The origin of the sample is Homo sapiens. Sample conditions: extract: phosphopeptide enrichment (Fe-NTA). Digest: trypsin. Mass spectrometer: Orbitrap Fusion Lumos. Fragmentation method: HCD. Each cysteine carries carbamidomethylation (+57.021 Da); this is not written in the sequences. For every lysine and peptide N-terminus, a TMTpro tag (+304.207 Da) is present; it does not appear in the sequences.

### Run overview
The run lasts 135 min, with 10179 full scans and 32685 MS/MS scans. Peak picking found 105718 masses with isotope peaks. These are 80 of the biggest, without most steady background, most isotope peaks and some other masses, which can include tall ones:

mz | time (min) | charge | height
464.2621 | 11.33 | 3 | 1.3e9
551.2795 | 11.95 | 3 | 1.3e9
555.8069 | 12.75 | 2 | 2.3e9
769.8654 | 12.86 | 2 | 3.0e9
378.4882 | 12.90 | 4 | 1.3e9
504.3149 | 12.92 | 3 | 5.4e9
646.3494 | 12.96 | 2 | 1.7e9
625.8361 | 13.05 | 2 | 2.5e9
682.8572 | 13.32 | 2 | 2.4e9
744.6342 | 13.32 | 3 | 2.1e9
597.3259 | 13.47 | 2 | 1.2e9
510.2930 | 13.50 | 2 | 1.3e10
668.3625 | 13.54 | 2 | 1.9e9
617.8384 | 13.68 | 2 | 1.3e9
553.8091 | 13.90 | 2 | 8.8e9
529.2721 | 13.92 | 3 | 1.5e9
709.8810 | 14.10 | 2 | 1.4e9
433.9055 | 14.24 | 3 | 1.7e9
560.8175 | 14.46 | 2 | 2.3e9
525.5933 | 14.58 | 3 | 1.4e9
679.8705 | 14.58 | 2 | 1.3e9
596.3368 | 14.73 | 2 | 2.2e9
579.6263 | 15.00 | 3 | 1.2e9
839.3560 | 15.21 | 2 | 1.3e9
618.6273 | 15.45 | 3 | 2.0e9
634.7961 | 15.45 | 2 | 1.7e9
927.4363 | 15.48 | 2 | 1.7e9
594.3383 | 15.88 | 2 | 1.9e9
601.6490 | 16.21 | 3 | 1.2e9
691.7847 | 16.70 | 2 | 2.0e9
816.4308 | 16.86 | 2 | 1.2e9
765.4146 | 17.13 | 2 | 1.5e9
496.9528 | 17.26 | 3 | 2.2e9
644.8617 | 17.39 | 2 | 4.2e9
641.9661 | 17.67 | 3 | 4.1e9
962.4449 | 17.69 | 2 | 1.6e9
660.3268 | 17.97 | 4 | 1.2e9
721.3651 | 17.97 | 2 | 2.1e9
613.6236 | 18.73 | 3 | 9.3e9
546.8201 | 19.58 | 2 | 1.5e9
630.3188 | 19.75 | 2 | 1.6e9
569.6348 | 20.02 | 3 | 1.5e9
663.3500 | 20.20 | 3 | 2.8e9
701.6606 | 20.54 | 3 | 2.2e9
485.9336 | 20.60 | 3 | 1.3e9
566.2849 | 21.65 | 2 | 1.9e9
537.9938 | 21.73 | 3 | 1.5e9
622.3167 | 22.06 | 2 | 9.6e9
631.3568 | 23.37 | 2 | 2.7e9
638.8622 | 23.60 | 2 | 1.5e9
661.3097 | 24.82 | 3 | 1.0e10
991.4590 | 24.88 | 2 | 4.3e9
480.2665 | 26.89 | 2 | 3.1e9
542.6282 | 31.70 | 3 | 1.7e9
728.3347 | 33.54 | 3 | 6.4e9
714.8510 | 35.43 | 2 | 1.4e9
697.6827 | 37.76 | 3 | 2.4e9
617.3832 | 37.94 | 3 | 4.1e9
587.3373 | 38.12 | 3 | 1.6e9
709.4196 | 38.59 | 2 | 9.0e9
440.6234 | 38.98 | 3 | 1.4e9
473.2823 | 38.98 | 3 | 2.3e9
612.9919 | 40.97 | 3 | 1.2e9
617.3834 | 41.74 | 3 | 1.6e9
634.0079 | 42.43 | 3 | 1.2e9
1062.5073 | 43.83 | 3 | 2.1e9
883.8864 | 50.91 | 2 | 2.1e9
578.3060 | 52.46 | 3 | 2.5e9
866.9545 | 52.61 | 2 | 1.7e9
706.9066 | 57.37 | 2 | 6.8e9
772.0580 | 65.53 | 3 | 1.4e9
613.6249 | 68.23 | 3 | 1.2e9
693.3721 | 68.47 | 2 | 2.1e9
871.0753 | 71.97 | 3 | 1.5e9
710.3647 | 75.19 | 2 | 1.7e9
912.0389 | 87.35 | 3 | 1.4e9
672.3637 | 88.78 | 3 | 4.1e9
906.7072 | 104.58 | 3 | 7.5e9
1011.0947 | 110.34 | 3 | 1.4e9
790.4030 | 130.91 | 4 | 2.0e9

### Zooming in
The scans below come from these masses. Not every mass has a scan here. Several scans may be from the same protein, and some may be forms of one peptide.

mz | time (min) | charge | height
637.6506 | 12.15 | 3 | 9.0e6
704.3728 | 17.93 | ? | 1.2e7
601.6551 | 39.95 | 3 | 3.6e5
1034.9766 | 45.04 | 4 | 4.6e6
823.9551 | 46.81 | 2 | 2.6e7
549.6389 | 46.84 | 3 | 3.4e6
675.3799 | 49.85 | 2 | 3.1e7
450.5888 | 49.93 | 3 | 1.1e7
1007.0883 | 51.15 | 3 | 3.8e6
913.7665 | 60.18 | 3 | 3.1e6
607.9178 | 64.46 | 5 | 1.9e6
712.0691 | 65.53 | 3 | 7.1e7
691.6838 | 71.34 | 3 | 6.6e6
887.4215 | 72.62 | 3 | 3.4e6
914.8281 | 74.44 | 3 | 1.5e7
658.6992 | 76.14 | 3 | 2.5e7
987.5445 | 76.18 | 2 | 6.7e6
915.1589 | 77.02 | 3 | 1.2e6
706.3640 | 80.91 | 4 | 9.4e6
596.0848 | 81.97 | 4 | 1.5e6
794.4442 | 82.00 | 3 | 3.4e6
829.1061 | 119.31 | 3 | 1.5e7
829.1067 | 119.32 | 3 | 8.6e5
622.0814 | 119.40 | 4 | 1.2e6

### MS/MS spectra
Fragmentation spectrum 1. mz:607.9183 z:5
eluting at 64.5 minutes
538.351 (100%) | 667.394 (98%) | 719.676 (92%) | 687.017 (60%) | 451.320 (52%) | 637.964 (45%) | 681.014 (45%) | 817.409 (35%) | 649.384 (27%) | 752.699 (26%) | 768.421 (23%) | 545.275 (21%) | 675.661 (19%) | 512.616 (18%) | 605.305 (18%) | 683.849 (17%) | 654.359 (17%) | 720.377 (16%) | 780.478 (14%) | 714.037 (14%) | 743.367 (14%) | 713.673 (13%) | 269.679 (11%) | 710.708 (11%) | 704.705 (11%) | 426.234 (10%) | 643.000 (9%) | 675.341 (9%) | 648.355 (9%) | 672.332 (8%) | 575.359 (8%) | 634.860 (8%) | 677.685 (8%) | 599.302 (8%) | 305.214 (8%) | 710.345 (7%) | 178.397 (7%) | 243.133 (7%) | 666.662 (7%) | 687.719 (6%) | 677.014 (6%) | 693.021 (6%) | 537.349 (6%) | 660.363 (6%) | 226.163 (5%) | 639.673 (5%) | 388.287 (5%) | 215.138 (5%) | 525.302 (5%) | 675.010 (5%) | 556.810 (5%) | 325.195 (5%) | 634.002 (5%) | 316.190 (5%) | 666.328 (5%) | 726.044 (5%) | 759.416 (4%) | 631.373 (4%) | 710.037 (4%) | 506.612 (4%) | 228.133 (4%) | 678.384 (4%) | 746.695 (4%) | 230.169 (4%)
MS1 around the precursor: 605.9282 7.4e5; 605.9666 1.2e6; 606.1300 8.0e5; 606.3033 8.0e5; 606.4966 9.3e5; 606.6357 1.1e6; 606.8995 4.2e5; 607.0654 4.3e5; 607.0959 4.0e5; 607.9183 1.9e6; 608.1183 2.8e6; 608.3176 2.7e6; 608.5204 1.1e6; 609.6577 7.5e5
Explained peaks: internal TI = 215.138, y1^2 = 226.163, internal IN = 228.133, internal LE = 243.133, y2^2 = 269.679, intact tag = 305.214, y3-H2O^2 = 325.195, internal PTIN = 426.234, y1 = 451.320, internal PTINV = 525.302, y2 = 538.351, b8-H3PO4^2 = 556.810, b9-H3PO4^2 = 634.860, y3-H2O = 649.384, y3 = 667.394, b9-NH3^2 = 675.341, b9^2 = 683.849, b16^3 = 719.676, b17^3 = 752.699, y4 = 780.478, b12-H3PO4^2 = 817.409
Peptide call: GRLPNNSS(ph)RPST(ph)PTINVLESK
Estimated probability: 0.30
Next best: GRLPNNS(ph)SRPST(ph)PTINVLESK (confidence 0.30); GRLPNNS(ph)SRPS(ph)TPTINVLESK (confidence 0.15); GRLPNNSS(ph)RPS(ph)TPTINVLESK (confidence 0.15)
Positional isomers that this scan does not fully resolve.

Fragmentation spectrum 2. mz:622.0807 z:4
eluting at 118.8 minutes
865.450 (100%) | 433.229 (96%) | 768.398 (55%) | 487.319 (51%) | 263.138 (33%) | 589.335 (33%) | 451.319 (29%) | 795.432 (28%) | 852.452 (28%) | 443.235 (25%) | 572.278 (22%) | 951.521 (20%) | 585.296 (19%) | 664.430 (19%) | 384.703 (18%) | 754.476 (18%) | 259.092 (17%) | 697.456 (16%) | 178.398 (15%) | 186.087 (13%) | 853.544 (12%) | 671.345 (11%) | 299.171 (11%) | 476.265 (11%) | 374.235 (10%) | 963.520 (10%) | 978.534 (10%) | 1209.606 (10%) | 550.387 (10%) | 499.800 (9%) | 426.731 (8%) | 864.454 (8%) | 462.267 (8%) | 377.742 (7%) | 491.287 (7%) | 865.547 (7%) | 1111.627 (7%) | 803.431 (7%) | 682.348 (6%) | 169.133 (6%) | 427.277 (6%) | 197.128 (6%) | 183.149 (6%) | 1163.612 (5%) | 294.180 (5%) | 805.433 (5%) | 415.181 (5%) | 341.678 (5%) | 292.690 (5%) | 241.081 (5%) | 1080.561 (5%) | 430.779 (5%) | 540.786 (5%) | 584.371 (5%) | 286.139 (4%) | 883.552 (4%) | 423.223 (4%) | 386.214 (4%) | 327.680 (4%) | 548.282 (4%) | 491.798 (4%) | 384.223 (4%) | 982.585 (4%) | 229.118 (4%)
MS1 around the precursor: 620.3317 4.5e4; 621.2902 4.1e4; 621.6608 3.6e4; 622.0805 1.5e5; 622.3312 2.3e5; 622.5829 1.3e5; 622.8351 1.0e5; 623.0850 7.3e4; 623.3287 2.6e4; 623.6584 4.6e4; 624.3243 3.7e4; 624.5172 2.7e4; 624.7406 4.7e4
Explained peaks: internal PV-CO = 169.133, internal GQ = 186.087, internal PV = 197.128, internal VE = 229.118, internal EE-H2O = 241.081, internal EE = 259.092, internal GVE = 286.139, internal PPV = 294.180, internal LGQ = 299.171, y8^2 = 384.703, y4 = 386.214, internal GVEE = 415.181, internal PPVE = 423.223, y9^2 = 433.229, y5 = 443.235, b2-H3PO4 = 487.319, y6 = 572.278, b3-H3PO4 = 584.371, b2 = 585.296, y7 = 671.345, b3 = 682.348, b4-H3PO4 = 697.456, b5-H3PO4 = 754.476, y8 = 768.398, b4 = 795.432, b5 = 852.452, b6-H3PO4 = 853.544, y9 = 865.450, b6 = 951.521, y10 = 978.534, b7-H3PO4 = 982.585, b7 = 1080.561, b8-H3PO4 = 1111.627, y12 = 1163.612, b8 = 1209.606
Peptide call: S(ph)LPLGVEELGQLPPVEGPGGR
Estimated probability: 0.99
Next best: none found

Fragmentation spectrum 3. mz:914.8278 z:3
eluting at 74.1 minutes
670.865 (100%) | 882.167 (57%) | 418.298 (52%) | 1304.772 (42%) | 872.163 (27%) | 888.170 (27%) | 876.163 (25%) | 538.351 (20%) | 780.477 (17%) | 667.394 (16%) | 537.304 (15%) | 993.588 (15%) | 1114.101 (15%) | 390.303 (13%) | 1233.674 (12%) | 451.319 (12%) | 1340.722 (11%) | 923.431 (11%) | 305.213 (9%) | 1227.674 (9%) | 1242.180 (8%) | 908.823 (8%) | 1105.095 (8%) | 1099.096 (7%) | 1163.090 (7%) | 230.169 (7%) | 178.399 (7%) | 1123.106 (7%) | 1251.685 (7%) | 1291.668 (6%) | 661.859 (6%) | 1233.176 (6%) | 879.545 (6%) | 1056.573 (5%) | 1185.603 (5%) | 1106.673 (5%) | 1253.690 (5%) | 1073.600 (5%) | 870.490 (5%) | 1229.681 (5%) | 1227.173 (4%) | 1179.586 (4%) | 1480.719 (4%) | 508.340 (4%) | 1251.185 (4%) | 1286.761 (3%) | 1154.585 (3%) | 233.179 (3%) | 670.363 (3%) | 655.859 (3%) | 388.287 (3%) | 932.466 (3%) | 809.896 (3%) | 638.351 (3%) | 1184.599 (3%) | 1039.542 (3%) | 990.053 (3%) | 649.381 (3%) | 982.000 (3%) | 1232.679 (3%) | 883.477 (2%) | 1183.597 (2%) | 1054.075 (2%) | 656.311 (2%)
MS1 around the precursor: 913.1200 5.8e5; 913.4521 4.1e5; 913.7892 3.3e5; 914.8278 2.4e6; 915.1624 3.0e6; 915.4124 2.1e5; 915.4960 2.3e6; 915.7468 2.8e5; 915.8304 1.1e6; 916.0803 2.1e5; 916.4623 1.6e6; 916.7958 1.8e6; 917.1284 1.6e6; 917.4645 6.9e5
Explained peaks: intact tag = 305.213, a1 = 390.303, b1 = 418.298, y1 = 451.319, b7^2 = 537.304, y2 = 538.351, y3-H2O = 649.381, internal PNNSSR = 656.311, y3 = 667.394, b10-H3PO4^2 = 670.865, y4 = 780.477, b12-H2O^2 = 809.896, y5 = 879.545, p-H3PO4^3 = 882.167, b14-H3PO4^2 = 883.477, p-H2O^3 = 908.823, b14^2 = 932.466, b15^2 = 982.000, y6 = 993.588, b17-H3PO4^2 = 1054.075, b7-NH3 = 1056.573, b7 = 1073.600, y7 = 1106.673, y18-H3PO4^2 = 1114.101, y18-NH3^2 = 1154.585, y18^2 = 1163.090, y9-H2O = 1286.761, y9 = 1304.772, b10-H3PO4 = 1340.722
Peptide call: LPNNSSRPST(ph)PTINVLESK
Estimated probability: 0.75
Next best: LPNNSSRPS(ph)TPTINVLESK (confidence 0.25)
Positional isomers that this scan does not fully resolve.

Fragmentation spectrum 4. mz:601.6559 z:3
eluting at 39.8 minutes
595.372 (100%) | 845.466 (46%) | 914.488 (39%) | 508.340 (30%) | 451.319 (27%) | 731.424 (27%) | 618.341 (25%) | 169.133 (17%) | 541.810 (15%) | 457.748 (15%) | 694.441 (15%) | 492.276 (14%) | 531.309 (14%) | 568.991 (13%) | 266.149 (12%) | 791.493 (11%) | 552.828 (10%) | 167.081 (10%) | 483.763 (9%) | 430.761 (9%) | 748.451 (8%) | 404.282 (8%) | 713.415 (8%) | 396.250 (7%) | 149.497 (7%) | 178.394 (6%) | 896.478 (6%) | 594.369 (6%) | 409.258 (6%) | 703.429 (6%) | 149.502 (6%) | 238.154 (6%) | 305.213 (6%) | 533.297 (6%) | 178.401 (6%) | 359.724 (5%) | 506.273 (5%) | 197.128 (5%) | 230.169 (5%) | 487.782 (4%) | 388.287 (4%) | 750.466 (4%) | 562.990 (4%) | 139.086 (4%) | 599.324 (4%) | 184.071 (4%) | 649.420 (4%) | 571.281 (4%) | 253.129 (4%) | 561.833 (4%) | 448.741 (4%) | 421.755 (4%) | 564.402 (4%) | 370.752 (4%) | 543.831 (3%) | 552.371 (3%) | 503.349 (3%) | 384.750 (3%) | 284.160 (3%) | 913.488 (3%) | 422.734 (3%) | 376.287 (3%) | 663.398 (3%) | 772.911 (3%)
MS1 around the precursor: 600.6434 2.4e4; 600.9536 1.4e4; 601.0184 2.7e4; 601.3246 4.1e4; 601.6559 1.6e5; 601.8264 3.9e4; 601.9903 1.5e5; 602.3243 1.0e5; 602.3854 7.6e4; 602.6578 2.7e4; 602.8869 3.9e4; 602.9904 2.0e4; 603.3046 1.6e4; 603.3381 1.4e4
Explained peaks: internal PV-CO = 169.133, internal PV = 197.128, internal PVS-H2O = 266.149, internal PVS = 284.160, intact tag = 305.213, y5^2 = 396.250, y6-H3PO4^2 = 430.761, y1 = 451.319, y7-H3PO4^2 = 487.782, y2 = 508.340, b2 = 531.309, p-H3PO4^3 = 568.991, y3 = 595.372, b3 = 618.341, y4 = 694.441, a4 = 703.429, b4-H2O = 713.415, b4 = 731.424, y5 = 791.493, b5 = 845.466, b6-H3PO4 = 914.488
Peptide call: PESLNS(ph)PVSGK
Estimated probability: 0.99
Next best: none found

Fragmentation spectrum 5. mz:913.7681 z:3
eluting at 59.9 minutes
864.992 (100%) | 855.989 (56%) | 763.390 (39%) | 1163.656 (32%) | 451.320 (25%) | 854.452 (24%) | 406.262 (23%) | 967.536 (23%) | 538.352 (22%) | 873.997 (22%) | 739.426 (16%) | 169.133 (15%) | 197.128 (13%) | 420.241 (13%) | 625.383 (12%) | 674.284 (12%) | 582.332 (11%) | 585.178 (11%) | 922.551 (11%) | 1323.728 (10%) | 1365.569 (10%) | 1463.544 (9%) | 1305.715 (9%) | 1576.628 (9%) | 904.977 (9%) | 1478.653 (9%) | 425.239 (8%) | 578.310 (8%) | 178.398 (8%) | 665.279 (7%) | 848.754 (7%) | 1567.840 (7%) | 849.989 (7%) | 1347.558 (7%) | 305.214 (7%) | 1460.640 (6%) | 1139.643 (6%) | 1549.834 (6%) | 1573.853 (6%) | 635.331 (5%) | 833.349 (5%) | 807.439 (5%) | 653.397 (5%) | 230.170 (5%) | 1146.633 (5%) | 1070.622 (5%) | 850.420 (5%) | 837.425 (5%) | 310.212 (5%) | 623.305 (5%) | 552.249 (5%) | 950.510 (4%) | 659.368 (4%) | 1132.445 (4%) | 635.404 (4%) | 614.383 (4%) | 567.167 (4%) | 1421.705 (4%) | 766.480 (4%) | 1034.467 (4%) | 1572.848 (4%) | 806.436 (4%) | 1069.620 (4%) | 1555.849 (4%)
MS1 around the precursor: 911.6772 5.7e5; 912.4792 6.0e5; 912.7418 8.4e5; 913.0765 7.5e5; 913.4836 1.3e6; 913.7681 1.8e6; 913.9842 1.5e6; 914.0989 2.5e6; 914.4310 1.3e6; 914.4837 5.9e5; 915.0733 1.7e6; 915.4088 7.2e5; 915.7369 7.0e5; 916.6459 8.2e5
Explained peaks: intact tag = 305.214, internal LPV = 310.212, b1 = 420.241, internal DLPV = 425.239, y1 = 451.320, y2 = 538.352, y8^2 = 582.332, y3 = 625.383, y4 = 739.426, y5-NH3 = 837.425, y5 = 854.452, y6-NH3 = 950.510, y6 = 967.536, b8-H3PO4 = 1034.467, b8 = 1132.445, y8-NH3 = 1146.633, y8 = 1163.656, b11-H3PO4 = 1365.569, b11 = 1463.544, b12-H3PO4 = 1478.653, b12 = 1576.628
Peptide call: N(deam)GT(ph)GQSSDSEDLPVLDNSSK
Estimated probability: 0.90
Next best: none found

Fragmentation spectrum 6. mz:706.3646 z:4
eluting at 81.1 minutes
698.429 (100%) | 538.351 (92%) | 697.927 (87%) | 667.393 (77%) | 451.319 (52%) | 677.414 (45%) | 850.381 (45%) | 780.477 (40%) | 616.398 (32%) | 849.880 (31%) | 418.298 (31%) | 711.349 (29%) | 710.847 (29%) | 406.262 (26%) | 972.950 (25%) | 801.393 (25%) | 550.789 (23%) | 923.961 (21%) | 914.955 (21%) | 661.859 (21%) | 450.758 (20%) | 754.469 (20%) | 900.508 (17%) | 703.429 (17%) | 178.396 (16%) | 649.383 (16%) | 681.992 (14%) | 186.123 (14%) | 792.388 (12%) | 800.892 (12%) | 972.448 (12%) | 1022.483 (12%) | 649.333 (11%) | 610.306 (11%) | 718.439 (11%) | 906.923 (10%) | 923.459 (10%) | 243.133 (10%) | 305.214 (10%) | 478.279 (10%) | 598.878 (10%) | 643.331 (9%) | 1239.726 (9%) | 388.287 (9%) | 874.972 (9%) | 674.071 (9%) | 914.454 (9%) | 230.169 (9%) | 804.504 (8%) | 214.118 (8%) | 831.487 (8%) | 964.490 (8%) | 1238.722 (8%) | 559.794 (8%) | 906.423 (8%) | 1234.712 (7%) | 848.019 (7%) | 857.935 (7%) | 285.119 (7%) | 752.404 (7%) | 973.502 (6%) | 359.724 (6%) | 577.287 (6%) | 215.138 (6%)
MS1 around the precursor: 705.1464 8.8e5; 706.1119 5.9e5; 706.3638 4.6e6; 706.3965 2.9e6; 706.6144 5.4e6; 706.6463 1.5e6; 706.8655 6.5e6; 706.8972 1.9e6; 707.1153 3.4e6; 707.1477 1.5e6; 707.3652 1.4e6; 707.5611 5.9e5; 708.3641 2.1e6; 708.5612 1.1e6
Explained peaks: intact tag = 305.214, b1 = 418.298, y1 = 451.319, y2 = 538.351, b7^2 = 577.287, y3-H2O = 649.383, y3 = 667.393, b10-H3PO4^2 = 710.847, b10-H3PO4^2 isotope = 711.349, y4 = 780.477, b12-H2O^2 = 849.880, b12-NH3^2 = 850.381, b13-H2O^2 = 906.423, b13-NH3^2 = 906.923, b14-H3PO4^2 = 923.459, b14-H3PO4^2 isotope = 923.961, b14^2 = 972.448, b14^2 isotope = 972.950
Peptide call: LPNNS(ph)SRPST(ph)PTINVLESK
Estimated probability: 0.30
Next best: LPNNSS(ph)RPST(ph)PTINVLESK (confidence 0.20); LPNNS(ph)SRPS(ph)TPTINVLESK (confidence 0.15); LPNNSS(ph)RPS(ph)TPTINVLESK (confidence 0.10)
Positional isomers that this scan does not fully resolve.

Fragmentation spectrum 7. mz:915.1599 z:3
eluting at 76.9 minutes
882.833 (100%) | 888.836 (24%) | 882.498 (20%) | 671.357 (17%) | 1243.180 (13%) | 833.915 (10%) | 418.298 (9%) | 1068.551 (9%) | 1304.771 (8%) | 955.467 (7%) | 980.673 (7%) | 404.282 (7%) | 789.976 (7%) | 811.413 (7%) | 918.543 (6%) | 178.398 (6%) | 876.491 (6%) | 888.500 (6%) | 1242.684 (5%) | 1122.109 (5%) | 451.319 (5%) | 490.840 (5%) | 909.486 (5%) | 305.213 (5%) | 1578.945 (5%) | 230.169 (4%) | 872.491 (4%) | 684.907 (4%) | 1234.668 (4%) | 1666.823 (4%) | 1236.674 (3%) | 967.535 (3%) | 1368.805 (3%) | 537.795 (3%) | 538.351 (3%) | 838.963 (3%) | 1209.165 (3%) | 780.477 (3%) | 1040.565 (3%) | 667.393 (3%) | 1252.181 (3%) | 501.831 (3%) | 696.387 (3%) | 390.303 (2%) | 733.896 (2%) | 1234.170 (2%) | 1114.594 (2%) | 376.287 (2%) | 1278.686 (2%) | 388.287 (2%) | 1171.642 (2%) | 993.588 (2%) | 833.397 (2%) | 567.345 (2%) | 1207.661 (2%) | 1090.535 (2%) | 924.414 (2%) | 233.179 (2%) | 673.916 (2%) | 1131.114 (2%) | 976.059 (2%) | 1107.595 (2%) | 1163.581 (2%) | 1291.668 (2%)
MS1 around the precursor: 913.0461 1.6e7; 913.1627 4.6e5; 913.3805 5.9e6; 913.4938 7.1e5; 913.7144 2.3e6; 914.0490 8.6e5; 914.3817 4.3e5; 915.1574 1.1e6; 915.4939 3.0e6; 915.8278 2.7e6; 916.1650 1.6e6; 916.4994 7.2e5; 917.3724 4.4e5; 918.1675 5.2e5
Explained peaks: intact tag = 305.213, a1 = 390.303, b1 = 418.298, y1 = 451.319, y2 = 538.351, y3 = 667.393, b10-H3PO4^2 = 671.357, y4 = 780.477, p-H3PO4^3 = 882.498, p-NH3^3 = 909.486, y6 = 993.588, y18-H3PO4^2 = 1114.594, y18^2 = 1163.581, y9 = 1304.771
Peptide call: LPNN(deam)S(ph)SRPSTPTINVLESK
Estimated probability: 0.45
Next best: LPN(deam)NS(ph)SRPSTPTINVLESK (confidence 0.35)

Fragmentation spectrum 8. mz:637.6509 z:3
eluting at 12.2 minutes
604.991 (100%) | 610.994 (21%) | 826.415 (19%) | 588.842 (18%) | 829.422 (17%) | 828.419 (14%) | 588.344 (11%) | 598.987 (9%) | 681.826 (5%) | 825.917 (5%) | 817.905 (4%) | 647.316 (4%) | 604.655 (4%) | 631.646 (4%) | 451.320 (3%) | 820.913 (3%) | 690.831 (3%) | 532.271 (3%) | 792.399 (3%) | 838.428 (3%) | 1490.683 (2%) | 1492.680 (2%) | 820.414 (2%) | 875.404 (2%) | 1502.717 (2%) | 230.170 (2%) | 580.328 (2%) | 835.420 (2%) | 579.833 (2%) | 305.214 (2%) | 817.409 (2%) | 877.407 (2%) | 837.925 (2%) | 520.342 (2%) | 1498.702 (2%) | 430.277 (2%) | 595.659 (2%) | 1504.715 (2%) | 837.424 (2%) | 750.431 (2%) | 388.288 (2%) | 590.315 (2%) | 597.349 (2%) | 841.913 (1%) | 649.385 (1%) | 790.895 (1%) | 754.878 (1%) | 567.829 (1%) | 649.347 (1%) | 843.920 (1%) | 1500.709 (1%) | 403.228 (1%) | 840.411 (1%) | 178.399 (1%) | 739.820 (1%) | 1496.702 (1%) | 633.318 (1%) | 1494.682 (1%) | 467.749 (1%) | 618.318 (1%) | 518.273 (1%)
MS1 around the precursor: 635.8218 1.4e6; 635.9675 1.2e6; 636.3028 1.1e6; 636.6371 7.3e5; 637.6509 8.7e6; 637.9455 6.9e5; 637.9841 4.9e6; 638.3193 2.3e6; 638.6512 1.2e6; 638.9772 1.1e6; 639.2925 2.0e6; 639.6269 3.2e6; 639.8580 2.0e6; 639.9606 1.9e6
Explained peaks: intact tag = 305.214, b4^2 = 403.228, y1 = 451.320, b5^2 = 467.749, y2-H3PO4 = 520.342, b6^2 = 532.271, p-H3PO4^3 = 604.991, y2 = 618.318, p-H2O^3 = 631.646, b8^2 = 647.316, b3 = 649.347, y3-H3PO4 = 649.385, b9-H3PO4^2 = 681.826, y4-H3PO4 = 750.431
Peptide call: SQEREETES(ph)K
Estimated probability: 0.99
Next best: none found

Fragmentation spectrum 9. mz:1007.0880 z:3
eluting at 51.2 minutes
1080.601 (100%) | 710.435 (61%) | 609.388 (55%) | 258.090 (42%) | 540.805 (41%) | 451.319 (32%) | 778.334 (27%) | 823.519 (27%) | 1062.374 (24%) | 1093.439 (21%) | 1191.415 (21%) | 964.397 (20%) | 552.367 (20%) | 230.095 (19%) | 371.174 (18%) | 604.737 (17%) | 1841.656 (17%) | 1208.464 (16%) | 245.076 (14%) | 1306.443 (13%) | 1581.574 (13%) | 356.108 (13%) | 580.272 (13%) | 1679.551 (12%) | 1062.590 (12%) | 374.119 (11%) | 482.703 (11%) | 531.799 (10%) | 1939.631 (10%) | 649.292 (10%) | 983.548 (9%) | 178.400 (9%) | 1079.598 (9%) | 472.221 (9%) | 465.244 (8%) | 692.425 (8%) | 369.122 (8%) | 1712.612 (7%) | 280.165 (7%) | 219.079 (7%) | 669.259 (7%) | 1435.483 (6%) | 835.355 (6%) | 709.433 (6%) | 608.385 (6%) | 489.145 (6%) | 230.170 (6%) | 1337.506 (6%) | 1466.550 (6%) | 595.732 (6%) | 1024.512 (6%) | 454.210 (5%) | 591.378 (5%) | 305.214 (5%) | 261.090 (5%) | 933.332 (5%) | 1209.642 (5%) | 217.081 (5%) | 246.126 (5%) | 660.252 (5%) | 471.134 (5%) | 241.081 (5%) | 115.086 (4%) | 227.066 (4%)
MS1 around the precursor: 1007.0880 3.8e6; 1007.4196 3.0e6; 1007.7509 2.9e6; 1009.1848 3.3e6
Explained peaks: internal ED-CO = 217.081, internal ED-H2O = 227.066, internal PC-CO = 230.095, internal ED = 245.076, internal PC = 258.090, internal ME = 261.090, intact tag = 305.214, internal EED-H2O = 356.108, internal PCL = 371.174, internal EED = 374.119, y1 = 451.319, b1 = 465.244, internal PCLT = 472.221, internal DEED = 489.145, y7-H2O^2 = 531.799, y7^2 = 540.805, y2 = 552.367, b2 = 580.272, y3-H2O = 591.378, y3 = 609.388, b3-H3PO4 = 649.292, y4-H2O = 692.425, y4 = 710.435, b4-H3PO4 = 778.334, y5 = 823.519, b5-H3PO4 = 835.355, b5 = 933.332, b6-H3PO4 = 964.397, y6 = 983.548, b6 = 1062.374, y7-H2O = 1062.590, y7 = 1080.601, b7-H3PO4 = 1093.439, b7 = 1191.415, b8-H3PO4 = 1208.464, y8 = 1209.642, b8 = 1306.443, b9-H3PO4 = 1337.506, b9 = 1435.483, b10-H3PO4 = 1466.550, b11-H3PO4 = 1581.574, b11 = 1679.551, b12-H3PO4 = 1712.612, b13-H3PO4 = 1841.656, b13 = 1939.631
Peptide call: CDS(ph)EGEEDEEDMEPCLTGTK
Estimated probability: 0.99
Next best: none found

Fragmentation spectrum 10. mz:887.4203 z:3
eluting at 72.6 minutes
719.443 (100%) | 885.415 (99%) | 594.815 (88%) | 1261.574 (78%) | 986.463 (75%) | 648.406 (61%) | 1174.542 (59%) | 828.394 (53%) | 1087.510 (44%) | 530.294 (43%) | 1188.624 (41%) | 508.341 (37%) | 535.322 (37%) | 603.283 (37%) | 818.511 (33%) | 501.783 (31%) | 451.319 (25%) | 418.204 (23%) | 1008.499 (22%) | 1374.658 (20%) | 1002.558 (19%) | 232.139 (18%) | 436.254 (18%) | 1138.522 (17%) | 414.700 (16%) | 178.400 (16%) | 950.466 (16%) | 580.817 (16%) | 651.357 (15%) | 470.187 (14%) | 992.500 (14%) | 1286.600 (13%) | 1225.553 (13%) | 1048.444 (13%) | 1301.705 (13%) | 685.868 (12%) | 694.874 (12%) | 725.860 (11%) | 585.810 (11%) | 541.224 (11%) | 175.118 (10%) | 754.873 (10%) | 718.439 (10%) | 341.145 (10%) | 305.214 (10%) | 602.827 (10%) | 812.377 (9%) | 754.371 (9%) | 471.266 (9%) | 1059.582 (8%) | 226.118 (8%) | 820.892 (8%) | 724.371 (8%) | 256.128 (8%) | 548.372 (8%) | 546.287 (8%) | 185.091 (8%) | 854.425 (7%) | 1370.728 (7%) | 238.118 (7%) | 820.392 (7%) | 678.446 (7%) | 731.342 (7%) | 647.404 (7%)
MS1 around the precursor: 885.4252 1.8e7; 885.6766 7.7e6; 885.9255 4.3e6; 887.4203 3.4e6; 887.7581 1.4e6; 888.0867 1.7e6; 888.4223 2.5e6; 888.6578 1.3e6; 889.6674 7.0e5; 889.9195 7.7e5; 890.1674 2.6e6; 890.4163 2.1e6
Explained peaks: y1 = 175.118, internal PQ = 226.118, y2 = 232.139, internal TGP-H2O = 238.118, internal TGP = 256.128, intact tag = 305.214, y8^2 = 414.700, y4 = 418.204, b1 = 436.254, b2 = 535.322, y6 = 603.283, b3 = 648.406, b4 = 719.443, y7 = 731.342, b5 = 818.511, y8 = 828.394, y9 = 885.415, y10 = 986.463, b7-H3PO4 = 1002.558, b8-H3PO4 = 1059.582, y11 = 1087.510, y12 = 1174.542, b9-H3PO4 = 1188.624, y13 = 1261.574, b9 = 1286.600, b10-H3PO4 = 1301.705, y14 = 1374.658
Peptide call: MVLAVS(ph)DGELSSTTGPQGQGEGR
Estimated probability: 0.99
Next best: none found

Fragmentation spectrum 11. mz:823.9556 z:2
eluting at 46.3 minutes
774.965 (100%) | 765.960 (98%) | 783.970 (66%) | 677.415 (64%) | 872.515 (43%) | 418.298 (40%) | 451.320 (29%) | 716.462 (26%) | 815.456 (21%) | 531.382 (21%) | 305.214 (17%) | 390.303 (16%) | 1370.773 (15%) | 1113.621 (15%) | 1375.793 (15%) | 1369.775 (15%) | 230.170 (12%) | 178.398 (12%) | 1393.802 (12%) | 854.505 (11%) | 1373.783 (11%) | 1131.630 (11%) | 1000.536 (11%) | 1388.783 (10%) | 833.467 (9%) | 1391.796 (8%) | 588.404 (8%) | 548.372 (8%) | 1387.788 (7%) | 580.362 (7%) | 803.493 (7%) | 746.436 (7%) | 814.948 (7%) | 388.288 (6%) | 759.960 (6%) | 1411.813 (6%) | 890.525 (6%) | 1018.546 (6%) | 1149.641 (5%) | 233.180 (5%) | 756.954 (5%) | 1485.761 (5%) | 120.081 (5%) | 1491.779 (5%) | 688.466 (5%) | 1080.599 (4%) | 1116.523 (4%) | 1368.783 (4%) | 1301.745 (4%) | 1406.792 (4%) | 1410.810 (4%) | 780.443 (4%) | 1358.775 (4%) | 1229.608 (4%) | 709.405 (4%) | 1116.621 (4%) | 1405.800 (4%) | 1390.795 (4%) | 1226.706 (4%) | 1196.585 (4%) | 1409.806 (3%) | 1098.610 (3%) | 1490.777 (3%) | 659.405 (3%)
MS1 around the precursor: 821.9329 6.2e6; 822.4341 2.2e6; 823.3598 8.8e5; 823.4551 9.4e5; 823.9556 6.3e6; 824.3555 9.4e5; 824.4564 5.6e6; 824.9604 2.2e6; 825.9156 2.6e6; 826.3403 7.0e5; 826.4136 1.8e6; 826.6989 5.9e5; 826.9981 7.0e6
Explained peaks: intact tag = 305.214, a1 = 390.303, b1 = 418.298, y1 = 451.320, b2 = 531.382, y2 = 580.362, b3 = 588.404, y3-H2O = 659.405, y3 = 677.415, a4 = 688.466, b4 = 716.462, y4-H3PO4 = 746.436, p-H3PO4^2 = 774.965, b5 = 803.493, p-H2O^2 = 814.948, y5-H3PO4 = 833.467, b6-H3PO4 = 872.515, y7-H3PO4 = 1018.546, b8-H3PO4 = 1098.610, y7 = 1116.523, y8-H3PO4 = 1131.630, b8 = 1196.585, y8 = 1229.608
Peptide call: ILGQSS(ph)PEK
Estimated probability: 0.99
Next best: none found

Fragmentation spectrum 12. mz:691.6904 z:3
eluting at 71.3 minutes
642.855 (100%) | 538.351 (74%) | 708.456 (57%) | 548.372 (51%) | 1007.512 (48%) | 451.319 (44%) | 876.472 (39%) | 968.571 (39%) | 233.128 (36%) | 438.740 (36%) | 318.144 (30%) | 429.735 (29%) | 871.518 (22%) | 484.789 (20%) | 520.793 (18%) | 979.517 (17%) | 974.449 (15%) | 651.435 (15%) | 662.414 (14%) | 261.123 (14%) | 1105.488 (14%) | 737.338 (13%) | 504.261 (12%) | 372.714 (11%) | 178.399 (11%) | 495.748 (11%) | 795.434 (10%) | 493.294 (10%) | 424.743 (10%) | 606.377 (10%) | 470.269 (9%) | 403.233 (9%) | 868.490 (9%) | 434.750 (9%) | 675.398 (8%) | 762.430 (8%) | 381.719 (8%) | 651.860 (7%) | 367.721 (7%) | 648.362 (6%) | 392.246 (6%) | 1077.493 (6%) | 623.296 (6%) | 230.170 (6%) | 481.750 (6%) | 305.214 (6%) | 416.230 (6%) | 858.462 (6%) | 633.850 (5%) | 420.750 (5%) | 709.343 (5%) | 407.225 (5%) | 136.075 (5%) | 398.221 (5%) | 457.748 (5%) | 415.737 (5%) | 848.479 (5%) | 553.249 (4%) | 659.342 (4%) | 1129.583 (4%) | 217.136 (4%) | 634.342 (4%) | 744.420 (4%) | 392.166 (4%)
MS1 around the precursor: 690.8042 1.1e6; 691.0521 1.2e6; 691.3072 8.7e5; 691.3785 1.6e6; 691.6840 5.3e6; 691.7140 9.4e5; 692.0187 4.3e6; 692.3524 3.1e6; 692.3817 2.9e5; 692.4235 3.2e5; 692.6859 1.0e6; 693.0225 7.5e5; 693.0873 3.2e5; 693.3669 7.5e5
Explained peaks: Imm-Y = 136.075, internal PY-CO = 233.128, internal PY = 261.123, intact tag = 305.214, internal PYG = 318.144, internal MPY = 392.166, b1 = 392.246, y1 = 451.319, y6^2 = 484.789, b2 = 493.294, y2 = 538.351, b3 = 606.377, y3 = 651.435, b4-H3PO4 = 675.398, y4 = 708.456, b5-H3PO4 = 762.430, y5 = 871.518, b6-H3PO4 = 876.472, y6 = 968.571, b6 = 974.449, b7-H3PO4 = 1007.512, a7 = 1077.493, b7 = 1105.488
Peptide call: STLS(ph)SNMPYGLSK
Estimated probability: 0.80
Next best: STLSS(ph)NMPYGLSK (confidence 0.20)
Positional isomers that this scan does not fully resolve.

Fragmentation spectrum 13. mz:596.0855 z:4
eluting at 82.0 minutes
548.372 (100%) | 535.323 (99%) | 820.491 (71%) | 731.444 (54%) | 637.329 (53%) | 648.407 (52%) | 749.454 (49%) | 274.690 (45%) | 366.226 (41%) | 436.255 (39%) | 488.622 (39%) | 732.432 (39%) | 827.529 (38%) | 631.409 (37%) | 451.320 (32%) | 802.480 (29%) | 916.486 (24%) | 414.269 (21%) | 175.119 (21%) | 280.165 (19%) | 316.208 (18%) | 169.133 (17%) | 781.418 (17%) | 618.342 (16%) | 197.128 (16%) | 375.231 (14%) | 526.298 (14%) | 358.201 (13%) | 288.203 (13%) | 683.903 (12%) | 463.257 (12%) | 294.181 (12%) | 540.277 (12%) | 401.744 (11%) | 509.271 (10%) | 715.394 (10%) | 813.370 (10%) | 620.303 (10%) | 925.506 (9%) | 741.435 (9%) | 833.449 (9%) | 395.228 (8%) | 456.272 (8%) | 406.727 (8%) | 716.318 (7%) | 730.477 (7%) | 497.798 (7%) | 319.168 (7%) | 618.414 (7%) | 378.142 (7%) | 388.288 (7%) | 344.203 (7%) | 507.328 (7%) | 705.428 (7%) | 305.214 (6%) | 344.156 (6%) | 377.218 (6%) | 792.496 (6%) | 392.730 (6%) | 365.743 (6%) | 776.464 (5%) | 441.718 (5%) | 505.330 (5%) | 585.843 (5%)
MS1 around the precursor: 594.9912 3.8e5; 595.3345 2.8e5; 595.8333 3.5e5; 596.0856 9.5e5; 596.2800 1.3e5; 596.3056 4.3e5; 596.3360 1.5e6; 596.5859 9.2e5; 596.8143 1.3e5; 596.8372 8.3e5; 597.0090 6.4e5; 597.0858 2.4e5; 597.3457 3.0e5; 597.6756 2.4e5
Explained peaks: internal PV-CO = 169.133, internal PV = 197.128, y2^2 = 274.690, internal PPV = 294.181, intact tag = 305.214, y3-H3PO4^2 = 316.208, internal TNQ = 344.156, y4-H3PO4^2 = 365.743, internal PVT(ph) = 378.142, internal PPVT = 395.228, y5-H3PO4^2 = 414.269, b1 = 436.255, y1 = 451.320, y5^2 = 463.257, a2 = 507.328, internal PPVTN = 509.271, b2 = 535.323, internal PVTNQ = 540.277, y2 = 548.372, y8-H3PO4^2 = 585.843, y3-H3PO4 = 631.409, internal PPVTNQ = 637.329, b3 = 648.407, y10-H3PO4^2 = 683.903, y4-H3PO4 = 730.477, b4-H2O = 731.444, y11-H3PO4^2 = 732.432, b4 = 749.454, y11^2 = 781.418, a5 = 792.496, b5-H2O = 802.480, b5 = 820.491, y5-H3PO4 = 827.529, y5 = 925.506
Peptide call: MVITAPPVTNQPVT(ph)PK
Estimated probability: 0.99
Next best: none found

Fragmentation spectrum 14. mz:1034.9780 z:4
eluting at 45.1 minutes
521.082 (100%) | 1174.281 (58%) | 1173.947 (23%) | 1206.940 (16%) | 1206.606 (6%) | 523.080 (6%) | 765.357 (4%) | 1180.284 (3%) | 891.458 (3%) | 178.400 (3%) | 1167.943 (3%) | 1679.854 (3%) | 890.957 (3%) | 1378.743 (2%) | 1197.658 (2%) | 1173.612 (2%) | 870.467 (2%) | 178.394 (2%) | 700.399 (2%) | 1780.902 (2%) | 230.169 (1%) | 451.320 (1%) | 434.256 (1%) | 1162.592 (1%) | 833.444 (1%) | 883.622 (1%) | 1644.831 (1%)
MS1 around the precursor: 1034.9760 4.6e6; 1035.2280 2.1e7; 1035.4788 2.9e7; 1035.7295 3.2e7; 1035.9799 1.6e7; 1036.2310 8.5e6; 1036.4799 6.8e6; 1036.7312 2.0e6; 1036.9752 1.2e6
Explained peaks: y1 = 451.320, y9-H2O^2 = 870.467
Peptide call: M(ox)DIS(ph)EILESSSSDDEDGPAEENDEEKEK via the M+1 peak
Estimated probability: 0.20
Next best: M(ox)DISEILES(ph)SSSDDEDGPAEENDEEKEK via the M+1 peak (confidence 0.10); M(ox)DISEILESS(ph)SSDDEDGPAEENDEEKEK via the M+1 peak (confidence 0.10); M(ox)DISEILESSSS(ph)DDEDGPAEENDEEKEK via the M+1 peak (confidence 0.10)
Positional isomers that this scan does not fully resolve.

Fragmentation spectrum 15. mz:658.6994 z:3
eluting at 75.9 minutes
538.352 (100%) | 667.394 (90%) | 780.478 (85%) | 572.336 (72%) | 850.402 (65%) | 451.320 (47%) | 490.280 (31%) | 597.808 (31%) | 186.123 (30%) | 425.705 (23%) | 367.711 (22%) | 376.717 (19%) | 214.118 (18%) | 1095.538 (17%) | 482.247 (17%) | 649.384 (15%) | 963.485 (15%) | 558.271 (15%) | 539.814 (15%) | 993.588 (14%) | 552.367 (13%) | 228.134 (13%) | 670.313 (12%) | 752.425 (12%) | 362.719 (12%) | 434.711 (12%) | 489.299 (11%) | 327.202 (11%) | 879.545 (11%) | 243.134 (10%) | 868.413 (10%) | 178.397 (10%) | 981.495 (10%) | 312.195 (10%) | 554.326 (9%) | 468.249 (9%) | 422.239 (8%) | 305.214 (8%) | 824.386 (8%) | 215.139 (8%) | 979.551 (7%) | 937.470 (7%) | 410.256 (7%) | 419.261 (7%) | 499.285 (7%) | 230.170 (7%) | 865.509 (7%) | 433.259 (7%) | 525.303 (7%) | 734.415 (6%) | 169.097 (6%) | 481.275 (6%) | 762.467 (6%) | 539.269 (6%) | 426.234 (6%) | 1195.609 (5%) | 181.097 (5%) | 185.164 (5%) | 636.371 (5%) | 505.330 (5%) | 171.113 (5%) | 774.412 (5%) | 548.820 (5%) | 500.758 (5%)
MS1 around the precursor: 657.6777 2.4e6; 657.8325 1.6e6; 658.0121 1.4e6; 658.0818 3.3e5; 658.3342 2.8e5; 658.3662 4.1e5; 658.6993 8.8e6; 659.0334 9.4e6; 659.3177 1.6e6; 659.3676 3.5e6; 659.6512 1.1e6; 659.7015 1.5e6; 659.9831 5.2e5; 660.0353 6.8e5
Explained peaks: internal NV-CO = 186.123, internal NV = 214.118, internal TI = 215.139, internal IN = 228.134, internal LE = 243.134, intact tag = 305.214, internal INV = 327.202, internal PTIN = 426.234, y1 = 451.320, b2 = 489.299, internal PTINV = 525.303, y2 = 538.352, b3-H3PO4 = 572.336, y3-H2O = 649.384, y3 = 667.394, b3 = 670.313, y4-H2O = 762.467, y4 = 780.478, b5-H2O = 850.402, b5 = 868.413, y5 = 879.545, b6-H2O = 963.485, b6 = 981.495, y6 = 993.588, b7 = 1095.538
Peptide call: PST(ph)PTINVLESK
Estimated probability: 0.95
Next best: none found

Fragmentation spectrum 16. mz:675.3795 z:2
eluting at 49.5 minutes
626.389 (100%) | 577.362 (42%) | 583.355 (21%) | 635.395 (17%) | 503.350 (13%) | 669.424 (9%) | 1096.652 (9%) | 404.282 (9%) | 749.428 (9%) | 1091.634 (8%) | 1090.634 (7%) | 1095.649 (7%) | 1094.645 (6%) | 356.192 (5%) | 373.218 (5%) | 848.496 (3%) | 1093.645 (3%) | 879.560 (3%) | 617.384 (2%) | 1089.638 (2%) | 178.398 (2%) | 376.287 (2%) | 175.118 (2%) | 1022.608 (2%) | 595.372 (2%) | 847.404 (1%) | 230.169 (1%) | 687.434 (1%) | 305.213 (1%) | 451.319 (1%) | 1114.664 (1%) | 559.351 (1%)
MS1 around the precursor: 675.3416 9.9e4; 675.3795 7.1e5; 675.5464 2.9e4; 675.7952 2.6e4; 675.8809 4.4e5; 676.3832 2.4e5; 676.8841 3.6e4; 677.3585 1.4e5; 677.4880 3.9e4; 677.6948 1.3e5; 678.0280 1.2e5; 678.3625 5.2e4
Explained peaks: y1 = 175.118, intact tag = 305.213, y3-NH3 = 356.192, y3 = 373.218, a1 = 376.287, b1 = 404.282, b2 = 503.350, y5 = 583.355, p-H3PO4^2 = 626.389, b4-H3PO4 = 669.424, y7-H3PO4 = 749.428, y7 = 847.404, y8-H3PO4 = 848.496, b6-H3PO4 = 879.560
Peptide call: VVPS(ph)PLPTR
Estimated probability: 0.99
Next best: none found

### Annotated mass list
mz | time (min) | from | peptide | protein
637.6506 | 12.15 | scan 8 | SQEREETES(ph)K | ARID4A
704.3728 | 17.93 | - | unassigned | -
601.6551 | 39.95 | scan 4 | PESLNS(ph)PVSGK | DLX1
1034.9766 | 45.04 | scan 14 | M(ox)DIS(ph)EILESSSSDDEDGPAEENDEEKEK via the M+1 peak (only a guess) | ARID4A, if the peptide is right
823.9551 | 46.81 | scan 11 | ILGQSS(ph)PEK | ARID4A
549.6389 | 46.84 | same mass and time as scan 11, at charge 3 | ILGQSS(ph)PEK | ARID4A
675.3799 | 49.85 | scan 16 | VVPS(ph)PLPTR | CARHSP1
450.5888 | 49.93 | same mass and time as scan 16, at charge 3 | VVPS(ph)PLPTR | CARHSP1
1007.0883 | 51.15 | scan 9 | CDS(ph)EGEEDEEDMEPCLTGTK | ARID4A
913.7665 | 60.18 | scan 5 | N(deam)GT(ph)GQSSDSEDLPVLDNSSK | ARID4A
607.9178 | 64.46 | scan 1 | GRLPNNSS(ph)RPST(ph)PTINVLESK (site uncertain) | EZH2
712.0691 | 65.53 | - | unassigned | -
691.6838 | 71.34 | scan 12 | STLS(ph)SNMPYGLSK (site uncertain) | ARID4A
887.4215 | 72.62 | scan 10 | MVLAVS(ph)DGELSSTTGPQGQGEGR | RGS14
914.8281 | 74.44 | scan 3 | LPNNSSRPST(ph)PTINVLESK (site uncertain) | EZH2
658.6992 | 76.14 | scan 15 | PST(ph)PTINVLESK | EZH2
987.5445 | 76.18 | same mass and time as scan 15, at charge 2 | PST(ph)PTINVLESK | EZH2
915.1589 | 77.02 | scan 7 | LPNN(deam)S(ph)SRPSTPTINVLESK (only a guess) | EZH2, if the peptide is right
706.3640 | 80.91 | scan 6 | LPNNS(ph)SRPST(ph)PTINVLESK (only a guess) | EZH2, if the peptide is right
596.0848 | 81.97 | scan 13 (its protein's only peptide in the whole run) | MVITAPPVTNQPVT(ph)PK | TAF8 (rests on one peptide)
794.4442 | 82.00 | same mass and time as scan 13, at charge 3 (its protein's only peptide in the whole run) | MVITAPPVTNQPVT(ph)PK | TAF8 (rests on one peptide)
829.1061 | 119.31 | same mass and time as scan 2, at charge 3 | S(ph)LPLGVEELGQLPPVEGPGGR | RGS14
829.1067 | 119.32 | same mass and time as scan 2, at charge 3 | S(ph)LPLGVEELGQLPPVEGPGGR | RGS14
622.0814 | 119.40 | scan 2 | S(ph)LPLGVEELGQLPPVEGPGGR | RGS14

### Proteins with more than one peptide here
- Scans 1, 3 and 15: 3 peptides of Histone-lysine N-methyltransferase EZH2 (EZH2, Q15910). These scans cover residues 356-376 of its 746 residues. Scans 6 and 7 may belong here too.
- Scans 2 and 10: 2 peptides of Regulator of G-protein signaling 14 (RGS14, O43566). These scans cover residues 15-37 and 218-238 of its 566 residues.
- Scans 5, 8, 9, 11 and 12: 5 peptides of AT-rich interactive domain-containing protein 4A (ARID4A, P29374). These scans cover residues 549-578, 673-685, 859-867 and 1103-1122 of its 1257 residues. Scan 14 may belong here too.